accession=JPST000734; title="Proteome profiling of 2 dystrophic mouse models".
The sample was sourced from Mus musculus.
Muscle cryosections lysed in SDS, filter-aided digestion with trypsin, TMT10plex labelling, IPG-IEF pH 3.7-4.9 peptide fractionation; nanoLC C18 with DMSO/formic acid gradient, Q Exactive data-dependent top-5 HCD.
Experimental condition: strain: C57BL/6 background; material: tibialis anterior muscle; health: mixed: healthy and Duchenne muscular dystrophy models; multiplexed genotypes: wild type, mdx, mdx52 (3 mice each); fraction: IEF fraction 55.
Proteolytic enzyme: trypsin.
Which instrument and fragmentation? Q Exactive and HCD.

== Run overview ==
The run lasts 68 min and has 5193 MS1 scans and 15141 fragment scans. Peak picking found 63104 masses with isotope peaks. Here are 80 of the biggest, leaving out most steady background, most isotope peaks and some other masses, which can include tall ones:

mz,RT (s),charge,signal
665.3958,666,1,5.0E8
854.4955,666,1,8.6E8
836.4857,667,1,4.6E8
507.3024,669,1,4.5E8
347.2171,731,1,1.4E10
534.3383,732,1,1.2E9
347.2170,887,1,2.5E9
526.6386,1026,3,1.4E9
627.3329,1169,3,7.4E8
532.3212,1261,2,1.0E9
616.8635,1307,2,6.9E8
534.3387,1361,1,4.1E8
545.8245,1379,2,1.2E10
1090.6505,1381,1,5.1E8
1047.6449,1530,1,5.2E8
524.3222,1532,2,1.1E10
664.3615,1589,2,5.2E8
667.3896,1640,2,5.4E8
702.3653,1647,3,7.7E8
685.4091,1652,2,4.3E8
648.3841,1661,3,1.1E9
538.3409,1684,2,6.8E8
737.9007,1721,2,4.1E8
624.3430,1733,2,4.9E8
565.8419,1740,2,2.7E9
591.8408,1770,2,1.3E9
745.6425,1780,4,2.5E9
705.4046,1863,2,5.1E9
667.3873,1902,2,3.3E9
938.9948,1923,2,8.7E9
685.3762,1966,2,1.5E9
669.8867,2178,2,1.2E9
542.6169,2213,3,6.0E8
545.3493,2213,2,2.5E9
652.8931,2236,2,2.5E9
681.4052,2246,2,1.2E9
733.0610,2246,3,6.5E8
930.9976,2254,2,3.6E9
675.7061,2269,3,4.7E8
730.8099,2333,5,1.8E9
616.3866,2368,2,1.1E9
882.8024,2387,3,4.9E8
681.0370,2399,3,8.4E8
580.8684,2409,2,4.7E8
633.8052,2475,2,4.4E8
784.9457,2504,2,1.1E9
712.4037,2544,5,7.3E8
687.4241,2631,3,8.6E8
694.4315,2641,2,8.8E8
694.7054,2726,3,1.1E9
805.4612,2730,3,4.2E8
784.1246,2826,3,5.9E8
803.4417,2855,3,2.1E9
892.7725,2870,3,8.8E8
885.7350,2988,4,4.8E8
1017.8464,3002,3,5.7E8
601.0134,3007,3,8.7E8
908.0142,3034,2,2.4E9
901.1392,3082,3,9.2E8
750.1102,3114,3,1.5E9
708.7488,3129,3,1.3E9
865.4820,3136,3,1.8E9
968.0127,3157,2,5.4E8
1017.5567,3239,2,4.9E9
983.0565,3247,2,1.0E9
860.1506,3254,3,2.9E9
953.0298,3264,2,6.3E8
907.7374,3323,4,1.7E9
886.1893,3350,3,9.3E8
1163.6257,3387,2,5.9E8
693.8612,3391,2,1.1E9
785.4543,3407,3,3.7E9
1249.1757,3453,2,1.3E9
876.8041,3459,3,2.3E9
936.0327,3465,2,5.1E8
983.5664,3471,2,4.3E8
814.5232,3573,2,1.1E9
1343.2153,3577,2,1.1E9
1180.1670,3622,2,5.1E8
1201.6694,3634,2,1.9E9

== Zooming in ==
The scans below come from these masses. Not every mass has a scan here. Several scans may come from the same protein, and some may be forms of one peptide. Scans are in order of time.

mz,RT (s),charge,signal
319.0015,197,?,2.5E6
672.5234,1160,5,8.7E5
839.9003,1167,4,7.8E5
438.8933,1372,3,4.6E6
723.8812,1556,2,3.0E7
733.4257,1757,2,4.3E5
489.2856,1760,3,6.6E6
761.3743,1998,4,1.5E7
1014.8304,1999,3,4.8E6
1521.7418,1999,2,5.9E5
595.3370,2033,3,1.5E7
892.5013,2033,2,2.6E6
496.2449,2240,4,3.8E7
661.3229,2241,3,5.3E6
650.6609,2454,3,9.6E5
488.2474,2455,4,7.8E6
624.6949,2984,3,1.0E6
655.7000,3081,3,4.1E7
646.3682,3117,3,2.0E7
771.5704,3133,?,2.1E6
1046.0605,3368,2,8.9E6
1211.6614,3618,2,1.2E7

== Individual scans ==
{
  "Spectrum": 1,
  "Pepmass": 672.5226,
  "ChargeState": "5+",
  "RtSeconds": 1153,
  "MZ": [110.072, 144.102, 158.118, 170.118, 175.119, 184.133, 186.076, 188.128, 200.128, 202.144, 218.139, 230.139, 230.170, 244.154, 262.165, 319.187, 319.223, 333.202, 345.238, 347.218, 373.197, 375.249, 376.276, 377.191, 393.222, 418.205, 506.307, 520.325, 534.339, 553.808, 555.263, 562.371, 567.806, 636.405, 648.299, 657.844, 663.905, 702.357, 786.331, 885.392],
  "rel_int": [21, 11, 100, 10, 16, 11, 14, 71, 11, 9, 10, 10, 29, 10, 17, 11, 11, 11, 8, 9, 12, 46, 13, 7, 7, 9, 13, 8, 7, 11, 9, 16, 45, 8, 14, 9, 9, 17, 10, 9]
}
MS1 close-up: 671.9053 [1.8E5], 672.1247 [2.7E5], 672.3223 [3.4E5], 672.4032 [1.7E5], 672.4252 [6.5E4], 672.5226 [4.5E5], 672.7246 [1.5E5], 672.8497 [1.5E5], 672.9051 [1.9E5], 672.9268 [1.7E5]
Call: [+229.1629]-SSEDEK[+229.1629]PGDESSQQTGHTIVC[+57.0215]AHQDR with an M+2 precursor
Match probability: 0.90
Other possibilities: n/a
From: Acyl-CoA-binding domain-containing protein 5 (Acbd5, Q5XG73)
Assigned peaks: 110.072 imm H; 175.119 y1; 230.170 tag ion; 418.205 y3; 555.263 y4; 567.806 b6^2+; 648.299 b4; 702.357 b9^2+; 786.331 y6; 885.392 y7

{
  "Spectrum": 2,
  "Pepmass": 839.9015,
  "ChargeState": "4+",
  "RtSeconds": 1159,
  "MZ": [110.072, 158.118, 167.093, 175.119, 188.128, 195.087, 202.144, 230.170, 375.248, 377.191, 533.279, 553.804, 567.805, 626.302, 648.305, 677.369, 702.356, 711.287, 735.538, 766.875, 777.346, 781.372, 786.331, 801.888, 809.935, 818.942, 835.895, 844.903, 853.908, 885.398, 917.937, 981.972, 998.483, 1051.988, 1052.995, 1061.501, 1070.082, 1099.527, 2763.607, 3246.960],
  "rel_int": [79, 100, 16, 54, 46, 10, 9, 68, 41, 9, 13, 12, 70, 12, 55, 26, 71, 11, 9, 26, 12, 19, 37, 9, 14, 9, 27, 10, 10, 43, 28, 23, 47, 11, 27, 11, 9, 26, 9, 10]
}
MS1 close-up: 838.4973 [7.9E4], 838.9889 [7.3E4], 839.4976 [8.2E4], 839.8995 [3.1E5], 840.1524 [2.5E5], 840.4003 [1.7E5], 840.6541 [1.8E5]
Call: [+229.1629]-SSEDEK[+229.1629]PGDESSQQTGHTIVC[+57.0215]AHQDR
Match probability: 0.99
Other possibilities: n/a
From: Acyl-CoA-binding domain-containing protein 5 (Acbd5, Q5XG73)
Assigned peaks: 110.072 imm H; 167.093 internal GH-28; 175.119 y1; 195.087 internal GH; 230.170 tag ion; 533.279 b3; 567.805 b6^2+; 626.302 y5; 648.305 b4; 702.356 b9^2+; 766.875 b10^2+; 777.346 b5; 786.331 y6; 844.903 b12-18^2+; 853.908 b12^2+; 885.398 y7; 917.937 b13^2+; 981.972 b14^2+; 998.483 y8; 1051.988 b16-18^2+; 1061.501 b25^3+; 1099.527 y9

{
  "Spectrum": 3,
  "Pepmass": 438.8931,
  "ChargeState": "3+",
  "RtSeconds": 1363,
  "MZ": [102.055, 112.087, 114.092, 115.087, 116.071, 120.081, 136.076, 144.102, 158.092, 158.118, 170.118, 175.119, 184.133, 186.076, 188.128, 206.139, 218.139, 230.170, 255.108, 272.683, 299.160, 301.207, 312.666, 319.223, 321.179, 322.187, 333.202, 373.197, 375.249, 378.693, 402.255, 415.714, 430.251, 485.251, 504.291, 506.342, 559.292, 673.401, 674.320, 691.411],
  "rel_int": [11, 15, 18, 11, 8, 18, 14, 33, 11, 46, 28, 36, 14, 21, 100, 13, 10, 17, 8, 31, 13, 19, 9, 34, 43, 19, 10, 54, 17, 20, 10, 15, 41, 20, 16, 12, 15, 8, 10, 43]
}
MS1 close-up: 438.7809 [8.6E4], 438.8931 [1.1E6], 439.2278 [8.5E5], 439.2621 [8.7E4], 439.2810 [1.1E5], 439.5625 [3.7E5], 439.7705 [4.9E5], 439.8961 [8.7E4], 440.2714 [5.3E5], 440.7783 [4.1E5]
Call: [+229.1629]-AEEDRYFR
Match probability: 0.99
Other possibilities: n/a
From: ATPase inhibitor, mitochondrial (Atp5if1, O35143)
Assigned peaks: 102.055 imm E; 112.087 imm R-17; 120.081 imm F; 136.076 imm Y; 158.092 y1-17; 175.119 y1; 230.170 tag ion; 301.207 b1; 312.666 y4-17^2+; 321.179 y4^2+; 322.187 y2; 378.693 y5^2+; 402.255 a2; 415.714 b5^2+; 430.251 b2; 485.251 y3; 559.292 b3; 674.320 b4

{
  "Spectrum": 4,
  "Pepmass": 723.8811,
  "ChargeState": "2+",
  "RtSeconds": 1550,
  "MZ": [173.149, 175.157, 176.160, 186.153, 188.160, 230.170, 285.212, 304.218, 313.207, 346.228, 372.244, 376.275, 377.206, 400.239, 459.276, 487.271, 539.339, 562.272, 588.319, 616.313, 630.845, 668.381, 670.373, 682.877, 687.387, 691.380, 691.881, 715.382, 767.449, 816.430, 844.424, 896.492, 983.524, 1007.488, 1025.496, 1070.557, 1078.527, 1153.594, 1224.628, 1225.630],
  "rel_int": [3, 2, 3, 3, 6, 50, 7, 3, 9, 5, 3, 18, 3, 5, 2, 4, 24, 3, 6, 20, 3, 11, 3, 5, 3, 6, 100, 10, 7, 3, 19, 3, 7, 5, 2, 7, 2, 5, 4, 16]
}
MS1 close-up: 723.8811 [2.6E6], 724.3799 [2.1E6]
Call: [+229.1629]-M[+15.9949]SSEVEYK[+229.1629]
Match probability: 0.99
Other possibilities: n/a
From: Nebulin-related-anchoring protein (Nrap, Q80XB4)
Assigned peaks: 230.170 tag ion; 376.275 y1; 377.206 b1; 400.239 b2-64; 487.271 b3-64; 539.339 y2; 616.313 b4-64; 668.381 y3; 691.881 p-64^2+; 715.382 b5-64; 767.449 y4; 844.424 b6-64; 896.492 y5; 983.524 y6; 1007.488 b7-64; 1070.557 y7

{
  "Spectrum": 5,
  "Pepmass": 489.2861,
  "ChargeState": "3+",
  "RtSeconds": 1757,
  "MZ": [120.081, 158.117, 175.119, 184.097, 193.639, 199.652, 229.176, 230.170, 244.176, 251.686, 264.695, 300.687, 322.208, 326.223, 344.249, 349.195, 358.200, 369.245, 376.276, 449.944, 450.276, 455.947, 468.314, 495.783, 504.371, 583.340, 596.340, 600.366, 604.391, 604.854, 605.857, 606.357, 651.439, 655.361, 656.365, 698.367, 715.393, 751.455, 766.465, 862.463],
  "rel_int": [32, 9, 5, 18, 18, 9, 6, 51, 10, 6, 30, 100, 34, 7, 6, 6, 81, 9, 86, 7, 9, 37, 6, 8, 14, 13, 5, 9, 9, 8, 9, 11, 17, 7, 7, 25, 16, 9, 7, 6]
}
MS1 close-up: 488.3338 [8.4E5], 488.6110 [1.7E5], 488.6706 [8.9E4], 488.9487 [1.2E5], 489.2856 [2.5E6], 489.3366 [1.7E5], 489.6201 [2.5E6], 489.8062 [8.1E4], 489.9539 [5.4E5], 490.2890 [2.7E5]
Call: [+229.1629]-RVDDFK[+100.0160]K[+229.1629]
Match probability: 0.85
Other possibilities: n/a
From: Caveolae-associated protein 1 (Cavin1, O54724)
Assigned peaks: 120.081 imm F; 193.639 b1^2+; 230.170 tag ion; 300.687 b3^2+; 349.195 b4-18^2+; 358.200 b4^2+; 376.276 y1; 468.314 b2-17; 583.340 b3-17; 600.366 b3; 604.391 y2; 698.367 b4-17; 715.393 b4; 751.455 y3; 862.463 b5

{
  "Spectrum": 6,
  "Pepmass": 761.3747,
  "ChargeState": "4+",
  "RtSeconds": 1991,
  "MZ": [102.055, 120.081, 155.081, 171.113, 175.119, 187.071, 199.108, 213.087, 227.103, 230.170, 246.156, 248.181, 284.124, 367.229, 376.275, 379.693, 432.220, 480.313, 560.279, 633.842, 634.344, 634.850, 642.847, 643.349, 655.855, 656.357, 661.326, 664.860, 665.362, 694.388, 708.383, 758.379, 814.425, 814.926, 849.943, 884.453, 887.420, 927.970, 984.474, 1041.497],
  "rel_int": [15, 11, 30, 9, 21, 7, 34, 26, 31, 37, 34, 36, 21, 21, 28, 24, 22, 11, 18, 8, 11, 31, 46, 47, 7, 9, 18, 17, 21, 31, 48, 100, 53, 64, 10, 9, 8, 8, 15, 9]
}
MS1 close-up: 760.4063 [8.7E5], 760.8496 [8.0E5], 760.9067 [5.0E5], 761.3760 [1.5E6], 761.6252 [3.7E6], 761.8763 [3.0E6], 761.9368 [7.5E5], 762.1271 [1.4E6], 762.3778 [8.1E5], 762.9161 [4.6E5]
Call: [+229.1629]-HIVERPYSGFPDASSEGPEPTQGEAR
Match probability: 0.99
Other possibilities: n/a
From: Caveolae-associated protein 1 (Cavin1, O54724)
Assigned peaks: 102.055 imm E; 120.081 imm F; 155.081 internal GP; 171.113 internal PT-28; 175.119 y1; 187.071 internal DA; 199.108 internal PT; 213.087 internal PD; 227.103 internal PE; 230.170 tag ion; 246.156 y2; 284.124 internal PDA; 367.229 b1; 379.693 y7^2+; 432.220 y4; 480.313 b2; 560.279 y5; 634.850 b9^2+; 661.326 y6; 708.383 b10^2+; 758.379 y7; 814.425 b12^2+; 814.926 b12^2+ isotope; 849.943 b13^2+; 884.453 b14-18^2+; 887.420 y8; 927.970 b15-18^2+; 984.474 y9; 1041.497 y10

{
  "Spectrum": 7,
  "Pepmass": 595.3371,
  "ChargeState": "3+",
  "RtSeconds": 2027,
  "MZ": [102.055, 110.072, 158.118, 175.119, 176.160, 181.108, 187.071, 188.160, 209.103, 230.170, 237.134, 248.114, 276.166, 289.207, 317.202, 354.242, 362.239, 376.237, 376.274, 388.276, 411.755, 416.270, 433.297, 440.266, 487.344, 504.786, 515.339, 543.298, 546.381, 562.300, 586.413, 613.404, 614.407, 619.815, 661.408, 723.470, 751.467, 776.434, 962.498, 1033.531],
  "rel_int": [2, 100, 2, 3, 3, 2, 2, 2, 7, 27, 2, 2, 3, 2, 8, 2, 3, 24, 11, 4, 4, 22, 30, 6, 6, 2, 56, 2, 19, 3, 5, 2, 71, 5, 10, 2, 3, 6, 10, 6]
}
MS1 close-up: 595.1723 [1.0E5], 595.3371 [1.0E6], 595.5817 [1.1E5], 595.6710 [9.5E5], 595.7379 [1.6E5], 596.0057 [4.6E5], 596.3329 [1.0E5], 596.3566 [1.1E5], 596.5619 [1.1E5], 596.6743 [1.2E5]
Call: [+229.1629]-SVVVHAGEDDLGK[+229.1629]
Match probability: 0.99
Other possibilities: n/a
From: Extracellular superoxide dismutase [Cu-Zn] (Sod3, O09164)
Assigned peaks: 102.055 imm E; 110.072 imm H; 181.108 internal HA-28; 187.071 internal GE; 209.103 internal HA; 230.170 tag ion; 237.134 internal VH; 289.207 a1; 317.202 b1; 376.237 b5^2+; 376.274 y1; 388.276 a2; 411.755 b6^2+; 416.270 b2; 433.297 y2; 440.266 b7^2+; 487.344 a3; 504.786 b8^2+; 515.339 b3; 546.381 y3; 562.300 b9^2+; 586.413 a4; 614.407 b4; 619.815 b10^2+; 661.408 y4; 723.470 a5; 751.467 b5; 776.434 y5; 962.498 y7; 1033.531 y8

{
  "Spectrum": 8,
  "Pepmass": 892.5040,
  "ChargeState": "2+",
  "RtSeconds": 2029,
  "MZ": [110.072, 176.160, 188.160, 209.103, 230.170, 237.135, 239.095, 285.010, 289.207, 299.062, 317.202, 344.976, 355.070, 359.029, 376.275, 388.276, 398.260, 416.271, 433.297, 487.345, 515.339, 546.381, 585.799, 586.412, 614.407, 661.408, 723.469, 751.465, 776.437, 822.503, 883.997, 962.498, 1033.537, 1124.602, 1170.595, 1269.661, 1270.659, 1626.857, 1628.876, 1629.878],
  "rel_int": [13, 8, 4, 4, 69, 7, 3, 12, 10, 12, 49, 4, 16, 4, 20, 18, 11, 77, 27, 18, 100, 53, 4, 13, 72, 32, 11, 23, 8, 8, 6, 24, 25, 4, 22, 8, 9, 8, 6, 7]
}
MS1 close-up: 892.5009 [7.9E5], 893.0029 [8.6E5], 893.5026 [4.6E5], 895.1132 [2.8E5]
Same neutral mass as scan 7, at another charge and at about the same time. The peaks in common include that scan's b5, y1, y2, y3, y4, y5, y7 and y8.
Call: [+229.1629]-SVVVHAGEDDLGK[+229.1629]
Match probability: 0.99
Other possibilities: n/a
From: Extracellular superoxide dismutase [Cu-Zn] (Sod3, O09164)
Assigned peaks: 110.072 imm H; 209.103 internal HA; 230.170 tag ion; 237.135 internal VH; 289.207 a1; 317.202 b1; 376.275 y1; 388.276 a2; 398.260 b2-18; 416.271 b2; 433.297 y2; 487.345 a3; 515.339 b3; 546.381 y3; 585.799 y9^2+; 586.412 a4; 614.407 b4; 661.408 y4; 723.469 a5; 751.465 b5; 776.437 y5; 822.503 b6; 962.498 y7; 1033.537 y8; 1170.595 y9; 1269.661 y10; 1270.659 y10 isotope

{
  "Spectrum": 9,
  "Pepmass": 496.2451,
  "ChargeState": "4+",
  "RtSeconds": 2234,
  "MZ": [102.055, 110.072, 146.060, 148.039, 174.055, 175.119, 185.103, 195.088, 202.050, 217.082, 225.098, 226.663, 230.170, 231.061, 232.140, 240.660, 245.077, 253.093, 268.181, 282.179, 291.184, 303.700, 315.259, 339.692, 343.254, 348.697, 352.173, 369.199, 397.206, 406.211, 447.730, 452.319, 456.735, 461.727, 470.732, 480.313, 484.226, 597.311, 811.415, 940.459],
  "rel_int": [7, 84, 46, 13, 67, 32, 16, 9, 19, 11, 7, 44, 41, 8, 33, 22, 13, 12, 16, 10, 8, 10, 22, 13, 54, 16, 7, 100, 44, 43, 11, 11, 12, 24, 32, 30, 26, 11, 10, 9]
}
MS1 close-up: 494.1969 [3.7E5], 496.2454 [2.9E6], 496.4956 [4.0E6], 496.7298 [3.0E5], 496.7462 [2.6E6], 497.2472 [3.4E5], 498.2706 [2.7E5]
Call: [+229.1629]-LHTDDELNW[+31.9898]LDHGR
Match probability: 0.85
Other possibilities: n/a
From: Talin-1 (Tln1, P26039)
Assigned peaks: 102.055 imm E; 110.072 imm H; 175.119 y1; 185.103 y3^2+; 195.088 internal HG; 217.082 internal TD; 225.098 internal DH-28; 230.170 tag ion; 231.061 internal DD; 232.140 y2; 240.660 b2^2+; 245.077 internal DE; 253.093 internal DH; 282.179 b3-18^2+; 291.184 b3^2+; 315.259 a1; 339.692 b4-18^2+; 343.254 b1; 348.697 b4^2+; 352.173 y3-17; 369.199 y3; 397.206 b5-18^2+; 406.211 b5^2+; 452.319 a2; 461.727 b6-18^2+; 470.732 b6^2+; 480.313 b2; 484.226 y4; 597.311 y5; 811.415 b5; 940.459 b6

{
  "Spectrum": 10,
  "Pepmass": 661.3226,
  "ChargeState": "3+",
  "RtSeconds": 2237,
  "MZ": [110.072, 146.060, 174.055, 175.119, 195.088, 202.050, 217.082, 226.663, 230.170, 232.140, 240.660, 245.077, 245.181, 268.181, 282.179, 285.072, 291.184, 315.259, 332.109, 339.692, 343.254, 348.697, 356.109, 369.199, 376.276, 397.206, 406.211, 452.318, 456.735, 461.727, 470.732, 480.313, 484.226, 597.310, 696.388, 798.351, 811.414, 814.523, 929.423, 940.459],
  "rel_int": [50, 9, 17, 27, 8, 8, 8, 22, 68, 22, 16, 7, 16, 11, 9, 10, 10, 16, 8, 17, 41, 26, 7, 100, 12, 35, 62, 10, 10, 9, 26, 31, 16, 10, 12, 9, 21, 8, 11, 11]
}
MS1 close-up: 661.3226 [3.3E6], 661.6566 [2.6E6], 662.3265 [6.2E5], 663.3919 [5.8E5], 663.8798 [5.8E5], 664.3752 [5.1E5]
Same neutral mass as scan 9, at another charge and at about the same time. Recurring here: scan 9's b5^2+, b6, b6^2+, y1, y2, y3, y4 and y5.
Call: [+229.1629]-LHTDDELNW[+31.9898]LDHGR
Match probability: 0.90
Other possibilities: n/a
From: Talin-1 (Tln1, P26039)
Assigned peaks: 110.072 imm H; 175.119 y1; 195.088 internal HG; 217.082 internal TD; 230.170 tag ion; 232.140 y2; 240.660 b2^2+; 245.077 internal DE; 282.179 b3-18^2+; 291.184 b3^2+; 315.259 a1; 332.109 internal TDD; 339.692 b4-18^2+; 343.254 b1; 348.697 b4^2+; 369.199 y3; 397.206 b5-18^2+; 406.211 b5^2+; 452.318 a2; 461.727 b6-18^2+; 470.732 b6^2+; 480.313 b2; 484.226 y4; 597.310 y5; 696.388 b4; 798.351 y6-17; 811.414 b5; 929.423 y7; 940.459 b6

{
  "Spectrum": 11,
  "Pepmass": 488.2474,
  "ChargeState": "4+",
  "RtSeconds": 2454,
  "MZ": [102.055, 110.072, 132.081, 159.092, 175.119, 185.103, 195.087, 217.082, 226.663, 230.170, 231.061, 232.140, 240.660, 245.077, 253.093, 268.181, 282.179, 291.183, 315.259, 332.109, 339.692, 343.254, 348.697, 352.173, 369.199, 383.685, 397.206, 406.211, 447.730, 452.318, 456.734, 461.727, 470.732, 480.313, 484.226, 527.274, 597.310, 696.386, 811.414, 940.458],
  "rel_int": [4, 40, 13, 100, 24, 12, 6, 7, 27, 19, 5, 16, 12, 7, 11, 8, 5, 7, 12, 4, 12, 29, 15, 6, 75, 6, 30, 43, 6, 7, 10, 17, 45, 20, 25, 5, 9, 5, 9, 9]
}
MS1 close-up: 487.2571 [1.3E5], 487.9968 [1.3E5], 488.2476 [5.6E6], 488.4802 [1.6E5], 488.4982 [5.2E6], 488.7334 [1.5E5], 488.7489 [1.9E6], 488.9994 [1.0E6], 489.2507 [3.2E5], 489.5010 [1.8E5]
Against scan 10, the neutral mass is about 31.99 Da lighter. Shared peaks include that scan's b5^2+, b6, b6^2+, y1, y2, y3, y4 and y5.
Call: [+229.1629]-LHTDDELNWLDHGR
Match probability: 0.99
Other possibilities: n/a
From: Talin-1 (Tln1, P26039)
Assigned peaks: 102.055 imm E; 110.072 imm H; 159.092 imm W; 175.119 y1; 185.103 y3^2+; 195.087 internal HG; 217.082 internal TD; 230.170 tag ion; 231.061 internal DD; 232.140 y2; 240.660 b2^2+; 245.077 internal DE; 253.093 internal DH; 282.179 b3-18^2+; 291.183 b3^2+; 315.259 a1; 332.109 internal TDD; 339.692 b4-18^2+; 343.254 b1; 348.697 b4^2+; 352.173 y3-17; 369.199 y3; 383.685 y6-17^2+; 397.206 b5-18^2+; 406.211 b5^2+; 452.318 a2; 461.727 b6-18^2+; 470.732 b6^2+; 480.313 b2; 484.226 y4; 527.274 b7^2+; 597.310 y5; 696.386 b4; 811.414 b5; 940.458 b6

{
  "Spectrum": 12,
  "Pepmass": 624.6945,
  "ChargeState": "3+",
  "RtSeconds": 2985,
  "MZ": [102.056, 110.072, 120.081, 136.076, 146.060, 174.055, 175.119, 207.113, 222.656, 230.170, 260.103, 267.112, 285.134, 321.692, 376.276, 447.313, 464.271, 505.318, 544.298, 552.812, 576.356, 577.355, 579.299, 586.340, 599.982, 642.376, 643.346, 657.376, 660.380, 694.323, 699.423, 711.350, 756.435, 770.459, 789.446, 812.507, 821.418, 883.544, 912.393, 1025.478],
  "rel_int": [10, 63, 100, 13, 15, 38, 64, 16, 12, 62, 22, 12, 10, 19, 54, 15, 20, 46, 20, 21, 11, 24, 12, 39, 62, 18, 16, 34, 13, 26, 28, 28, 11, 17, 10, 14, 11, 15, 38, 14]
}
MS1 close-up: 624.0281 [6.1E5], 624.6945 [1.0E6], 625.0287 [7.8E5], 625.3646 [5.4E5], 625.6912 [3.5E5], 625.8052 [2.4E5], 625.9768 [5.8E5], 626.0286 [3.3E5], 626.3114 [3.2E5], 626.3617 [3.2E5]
Call: no confident match

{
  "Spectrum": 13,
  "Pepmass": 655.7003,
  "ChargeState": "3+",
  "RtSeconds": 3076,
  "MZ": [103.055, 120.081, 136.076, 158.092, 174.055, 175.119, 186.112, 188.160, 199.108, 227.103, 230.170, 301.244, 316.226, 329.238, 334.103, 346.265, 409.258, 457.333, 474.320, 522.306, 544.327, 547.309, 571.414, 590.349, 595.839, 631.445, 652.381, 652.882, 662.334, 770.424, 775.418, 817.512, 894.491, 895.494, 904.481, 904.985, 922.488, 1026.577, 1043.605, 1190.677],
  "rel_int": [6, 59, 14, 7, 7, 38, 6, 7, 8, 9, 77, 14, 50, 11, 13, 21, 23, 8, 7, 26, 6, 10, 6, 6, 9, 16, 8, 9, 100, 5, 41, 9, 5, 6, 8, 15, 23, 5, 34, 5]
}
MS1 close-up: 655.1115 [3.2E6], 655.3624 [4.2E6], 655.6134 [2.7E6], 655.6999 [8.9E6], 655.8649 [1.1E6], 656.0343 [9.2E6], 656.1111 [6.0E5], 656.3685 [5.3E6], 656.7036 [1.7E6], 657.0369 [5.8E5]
Call: [+229.1629]-VW[+31.9898]DLFPEADK[+229.1629]VR
Match probability: 0.90
Other possibilities: n/a
From: Eukaryotic translation initiation factor 3 subunit C (Eif3c, Q8R1B4)
Assigned peaks: 120.081 imm F; 158.092 y1-17; 175.119 y1; 199.108 internal PE-28; 227.103 internal PE; 230.170 tag ion; 301.244 a1; 316.226 y3^2+; 329.238 b1; 334.103 internal W[+31.9898]D; 409.258 y5^2+; 457.333 internal K[+229.1629]V; 522.306 y7^2+; 544.327 internal ADK[+229.1629]; 547.309 b2; 595.839 y8^2+; 631.445 y3; 652.381 y9^2+; 652.882 y9^2+ isotope; 662.334 b3; 770.424 internal PEADK[+229.1629]; 775.418 b4; 817.512 y5; 894.491 a5; 904.481 b5-18; 922.488 b5; 1026.577 y7-17; 1043.605 y7; 1190.677 y8

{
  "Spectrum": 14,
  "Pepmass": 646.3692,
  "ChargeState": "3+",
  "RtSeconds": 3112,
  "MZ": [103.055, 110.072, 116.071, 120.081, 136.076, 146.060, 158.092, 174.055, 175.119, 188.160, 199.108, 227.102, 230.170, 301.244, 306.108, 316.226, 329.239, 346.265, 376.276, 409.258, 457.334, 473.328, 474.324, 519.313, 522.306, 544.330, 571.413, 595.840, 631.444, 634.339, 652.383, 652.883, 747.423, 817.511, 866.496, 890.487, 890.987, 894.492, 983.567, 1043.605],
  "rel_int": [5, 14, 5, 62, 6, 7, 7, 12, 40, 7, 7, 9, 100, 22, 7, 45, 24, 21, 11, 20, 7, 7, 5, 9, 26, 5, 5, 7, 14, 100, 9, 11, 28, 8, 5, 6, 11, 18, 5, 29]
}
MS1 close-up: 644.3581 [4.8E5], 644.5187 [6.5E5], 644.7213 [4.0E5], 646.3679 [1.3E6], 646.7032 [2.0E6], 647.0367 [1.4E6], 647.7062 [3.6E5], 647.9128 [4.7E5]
Compared with scan 13, the neutral mass is about 27.99 Da lighter. Shared peaks include that scan's y3, y3^2+, y5, y5^2+, y7, y7^2+, y8^2+ and y9^2+. Shifted by that mass: that scan's b2 to 519.313, b3 to 634.339, b4 to 747.423, b5 to 894.492.
Call: [+229.1629]-VW[+3.9949]DLFPEADK[+229.1629]VR
Match probability: 0.90
Other possibilities: n/a
From: Eukaryotic translation initiation factor 3 subunit C (Eif3c, Q8R1B4)
Assigned peaks: 120.081 imm F; 158.092 y1-17; 175.119 y1; 199.108 internal PE-28; 227.102 internal PE; 230.170 tag ion; 301.244 a1; 306.108 internal W[+3.9949]D; 316.226 y3^2+; 329.239 b1; 409.258 y5^2+; 457.334 internal K[+229.1629]V; 519.313 b2; 522.306 y7^2+; 544.330 internal ADK[+229.1629]; 595.840 y8^2+; 631.444 y3; 634.339 b3; 652.383 y9^2+; 652.883 y9^2+ isotope; 747.423 b4; 817.511 y5; 866.496 a5; 894.492 b5; 1043.605 y7

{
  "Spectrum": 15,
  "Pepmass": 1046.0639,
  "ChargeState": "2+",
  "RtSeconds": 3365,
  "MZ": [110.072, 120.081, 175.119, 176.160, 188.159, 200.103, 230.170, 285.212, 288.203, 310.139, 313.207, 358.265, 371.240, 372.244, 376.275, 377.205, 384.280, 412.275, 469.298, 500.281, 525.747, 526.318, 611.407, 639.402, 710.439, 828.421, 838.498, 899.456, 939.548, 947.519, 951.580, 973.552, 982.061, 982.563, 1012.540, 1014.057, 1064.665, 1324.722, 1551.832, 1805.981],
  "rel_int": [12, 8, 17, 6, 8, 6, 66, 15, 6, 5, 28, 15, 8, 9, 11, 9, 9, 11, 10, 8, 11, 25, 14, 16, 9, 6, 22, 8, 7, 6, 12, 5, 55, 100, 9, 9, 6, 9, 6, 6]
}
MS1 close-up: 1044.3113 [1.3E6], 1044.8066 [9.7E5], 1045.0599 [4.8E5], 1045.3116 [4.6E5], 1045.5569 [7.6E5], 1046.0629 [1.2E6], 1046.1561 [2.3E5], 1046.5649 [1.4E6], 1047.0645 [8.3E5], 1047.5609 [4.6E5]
Call: [+229.1629]-M[+15.9949]VGGIAQIIAAQEEM[+15.9949]LR
Match probability: 0.60
Other possibilities: n/a
From: Talin-1 (Tln1, P26039), if the peptide is right
Assigned peaks: 175.119 y1; 230.170 tag ion; 288.203 y2; 371.240 y3-64; 377.205 b1; 412.275 b2-64; 469.298 b3-64; 500.281 y4-64; 526.318 b4-64; 639.402 b5-64; 710.439 b6-64; 828.421 y7-64; 838.498 b7-64; 899.456 y8-64; 951.580 b8-64; 1012.540 y9-64; 1014.057 p-64^2+; 1064.665 b9-64; 1324.722 y12-64

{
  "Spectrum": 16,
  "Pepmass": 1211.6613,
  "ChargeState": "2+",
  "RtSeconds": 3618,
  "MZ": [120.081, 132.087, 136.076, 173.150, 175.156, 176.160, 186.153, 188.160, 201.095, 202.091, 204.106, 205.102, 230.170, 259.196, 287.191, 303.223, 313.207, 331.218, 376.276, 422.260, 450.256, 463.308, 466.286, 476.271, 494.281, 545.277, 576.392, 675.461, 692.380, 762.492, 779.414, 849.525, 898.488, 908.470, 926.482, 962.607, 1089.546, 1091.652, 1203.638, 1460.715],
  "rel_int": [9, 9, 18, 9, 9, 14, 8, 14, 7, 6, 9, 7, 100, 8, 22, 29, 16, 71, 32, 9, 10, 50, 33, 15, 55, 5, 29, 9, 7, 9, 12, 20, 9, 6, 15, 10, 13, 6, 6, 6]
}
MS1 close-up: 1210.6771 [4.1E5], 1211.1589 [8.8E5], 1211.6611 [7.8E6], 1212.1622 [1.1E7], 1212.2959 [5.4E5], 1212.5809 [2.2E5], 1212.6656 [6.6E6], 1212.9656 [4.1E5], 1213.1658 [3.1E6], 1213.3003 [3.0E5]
Call: [+229.1629]-TYPTSFYLEEISSVISK[+229.1629]
Match probability: 0.99
Other possibilities: n/a
From: Transcription elongation factor, mitochondrial (Tefm, Q5SSK3)
Assigned peaks: 120.081 imm F; 136.076 imm Y; 230.170 tag ion; 303.223 a1; 331.218 b1; 376.276 y1; 463.308 y2; 466.286 a2; 476.271 b2-18; 494.281 b2; 576.392 y3; 675.461 y4; 692.380 b4; 762.492 y5; 779.414 b5; 849.525 y6; 898.488 a6; 908.470 b6-18; 926.482 b6; 962.607 y7; 1089.546 b7; 1091.652 y8; 1460.715 b10

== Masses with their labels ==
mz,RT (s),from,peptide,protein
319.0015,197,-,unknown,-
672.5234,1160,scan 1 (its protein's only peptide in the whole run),[+229.1629]-SSEDEK[+229.1629]PGDESSQQTGHTIVC[+57.0215]AHQDR with an M+2 precursor,Acbd5 (rests on one peptide)
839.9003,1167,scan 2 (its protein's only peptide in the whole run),[+229.1629]-SSEDEK[+229.1629]PGDESSQQTGHTIVC[+57.0215]AHQDR,Acbd5 (rests on one peptide)
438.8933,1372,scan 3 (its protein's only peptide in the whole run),[+229.1629]-AEEDRYFR,Atp5if1 (rests on one peptide)
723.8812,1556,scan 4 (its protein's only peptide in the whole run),[+229.1629]-M[+15.9949]SSEVEYK[+229.1629],Nrap (rests on one peptide)
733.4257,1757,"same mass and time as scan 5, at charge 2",[+229.1629]-RVDDFK[+100.0160]K[+229.1629],Cavin1
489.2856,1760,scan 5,[+229.1629]-RVDDFK[+100.0160]K[+229.1629],Cavin1
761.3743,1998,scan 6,[+229.1629]-HIVERPYSGFPDASSEGPEPTQGEAR,Cavin1
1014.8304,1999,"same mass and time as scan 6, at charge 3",[+229.1629]-HIVERPYSGFPDASSEGPEPTQGEAR,Cavin1
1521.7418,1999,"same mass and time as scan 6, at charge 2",[+229.1629]-HIVERPYSGFPDASSEGPEPTQGEAR,Cavin1
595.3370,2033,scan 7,[+229.1629]-SVVVHAGEDDLGK[+229.1629],Sod3
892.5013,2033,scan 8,[+229.1629]-SVVVHAGEDDLGK[+229.1629],Sod3
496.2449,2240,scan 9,[+229.1629]-LHTDDELNW[+31.9898]LDHGR,Tln1
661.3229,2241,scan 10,[+229.1629]-LHTDDELNW[+31.9898]LDHGR,Tln1
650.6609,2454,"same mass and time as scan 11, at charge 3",[+229.1629]-LHTDDELNWLDHGR,Tln1
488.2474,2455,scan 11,[+229.1629]-LHTDDELNWLDHGR,Tln1
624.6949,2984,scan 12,unknown,-
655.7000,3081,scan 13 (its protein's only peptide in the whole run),[+229.1629]-VW[+31.9898]DLFPEADK[+229.1629]VR,Eif3c (rests on one peptide)
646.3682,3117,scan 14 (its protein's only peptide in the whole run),[+229.1629]-VW[+3.9949]DLFPEADK[+229.1629]VR,Eif3c (rests on one peptide)
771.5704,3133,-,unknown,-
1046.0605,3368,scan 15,[+229.1629]-M[+15.9949]VGGIAQIIAAQEEM[+15.9949]LR (uncertain),"Tln1, if the peptide is right"
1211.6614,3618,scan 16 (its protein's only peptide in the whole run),[+229.1629]-TYPTSFYLEEISSVISK[+229.1629],Tefm (rests on one peptide)

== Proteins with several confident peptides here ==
- Scans 5 and 6: 2 peptides of Caveolae-associated protein 1 (Cavin1, O54724). These scans cover residues 7-32 and 230-236 of its 392 residues.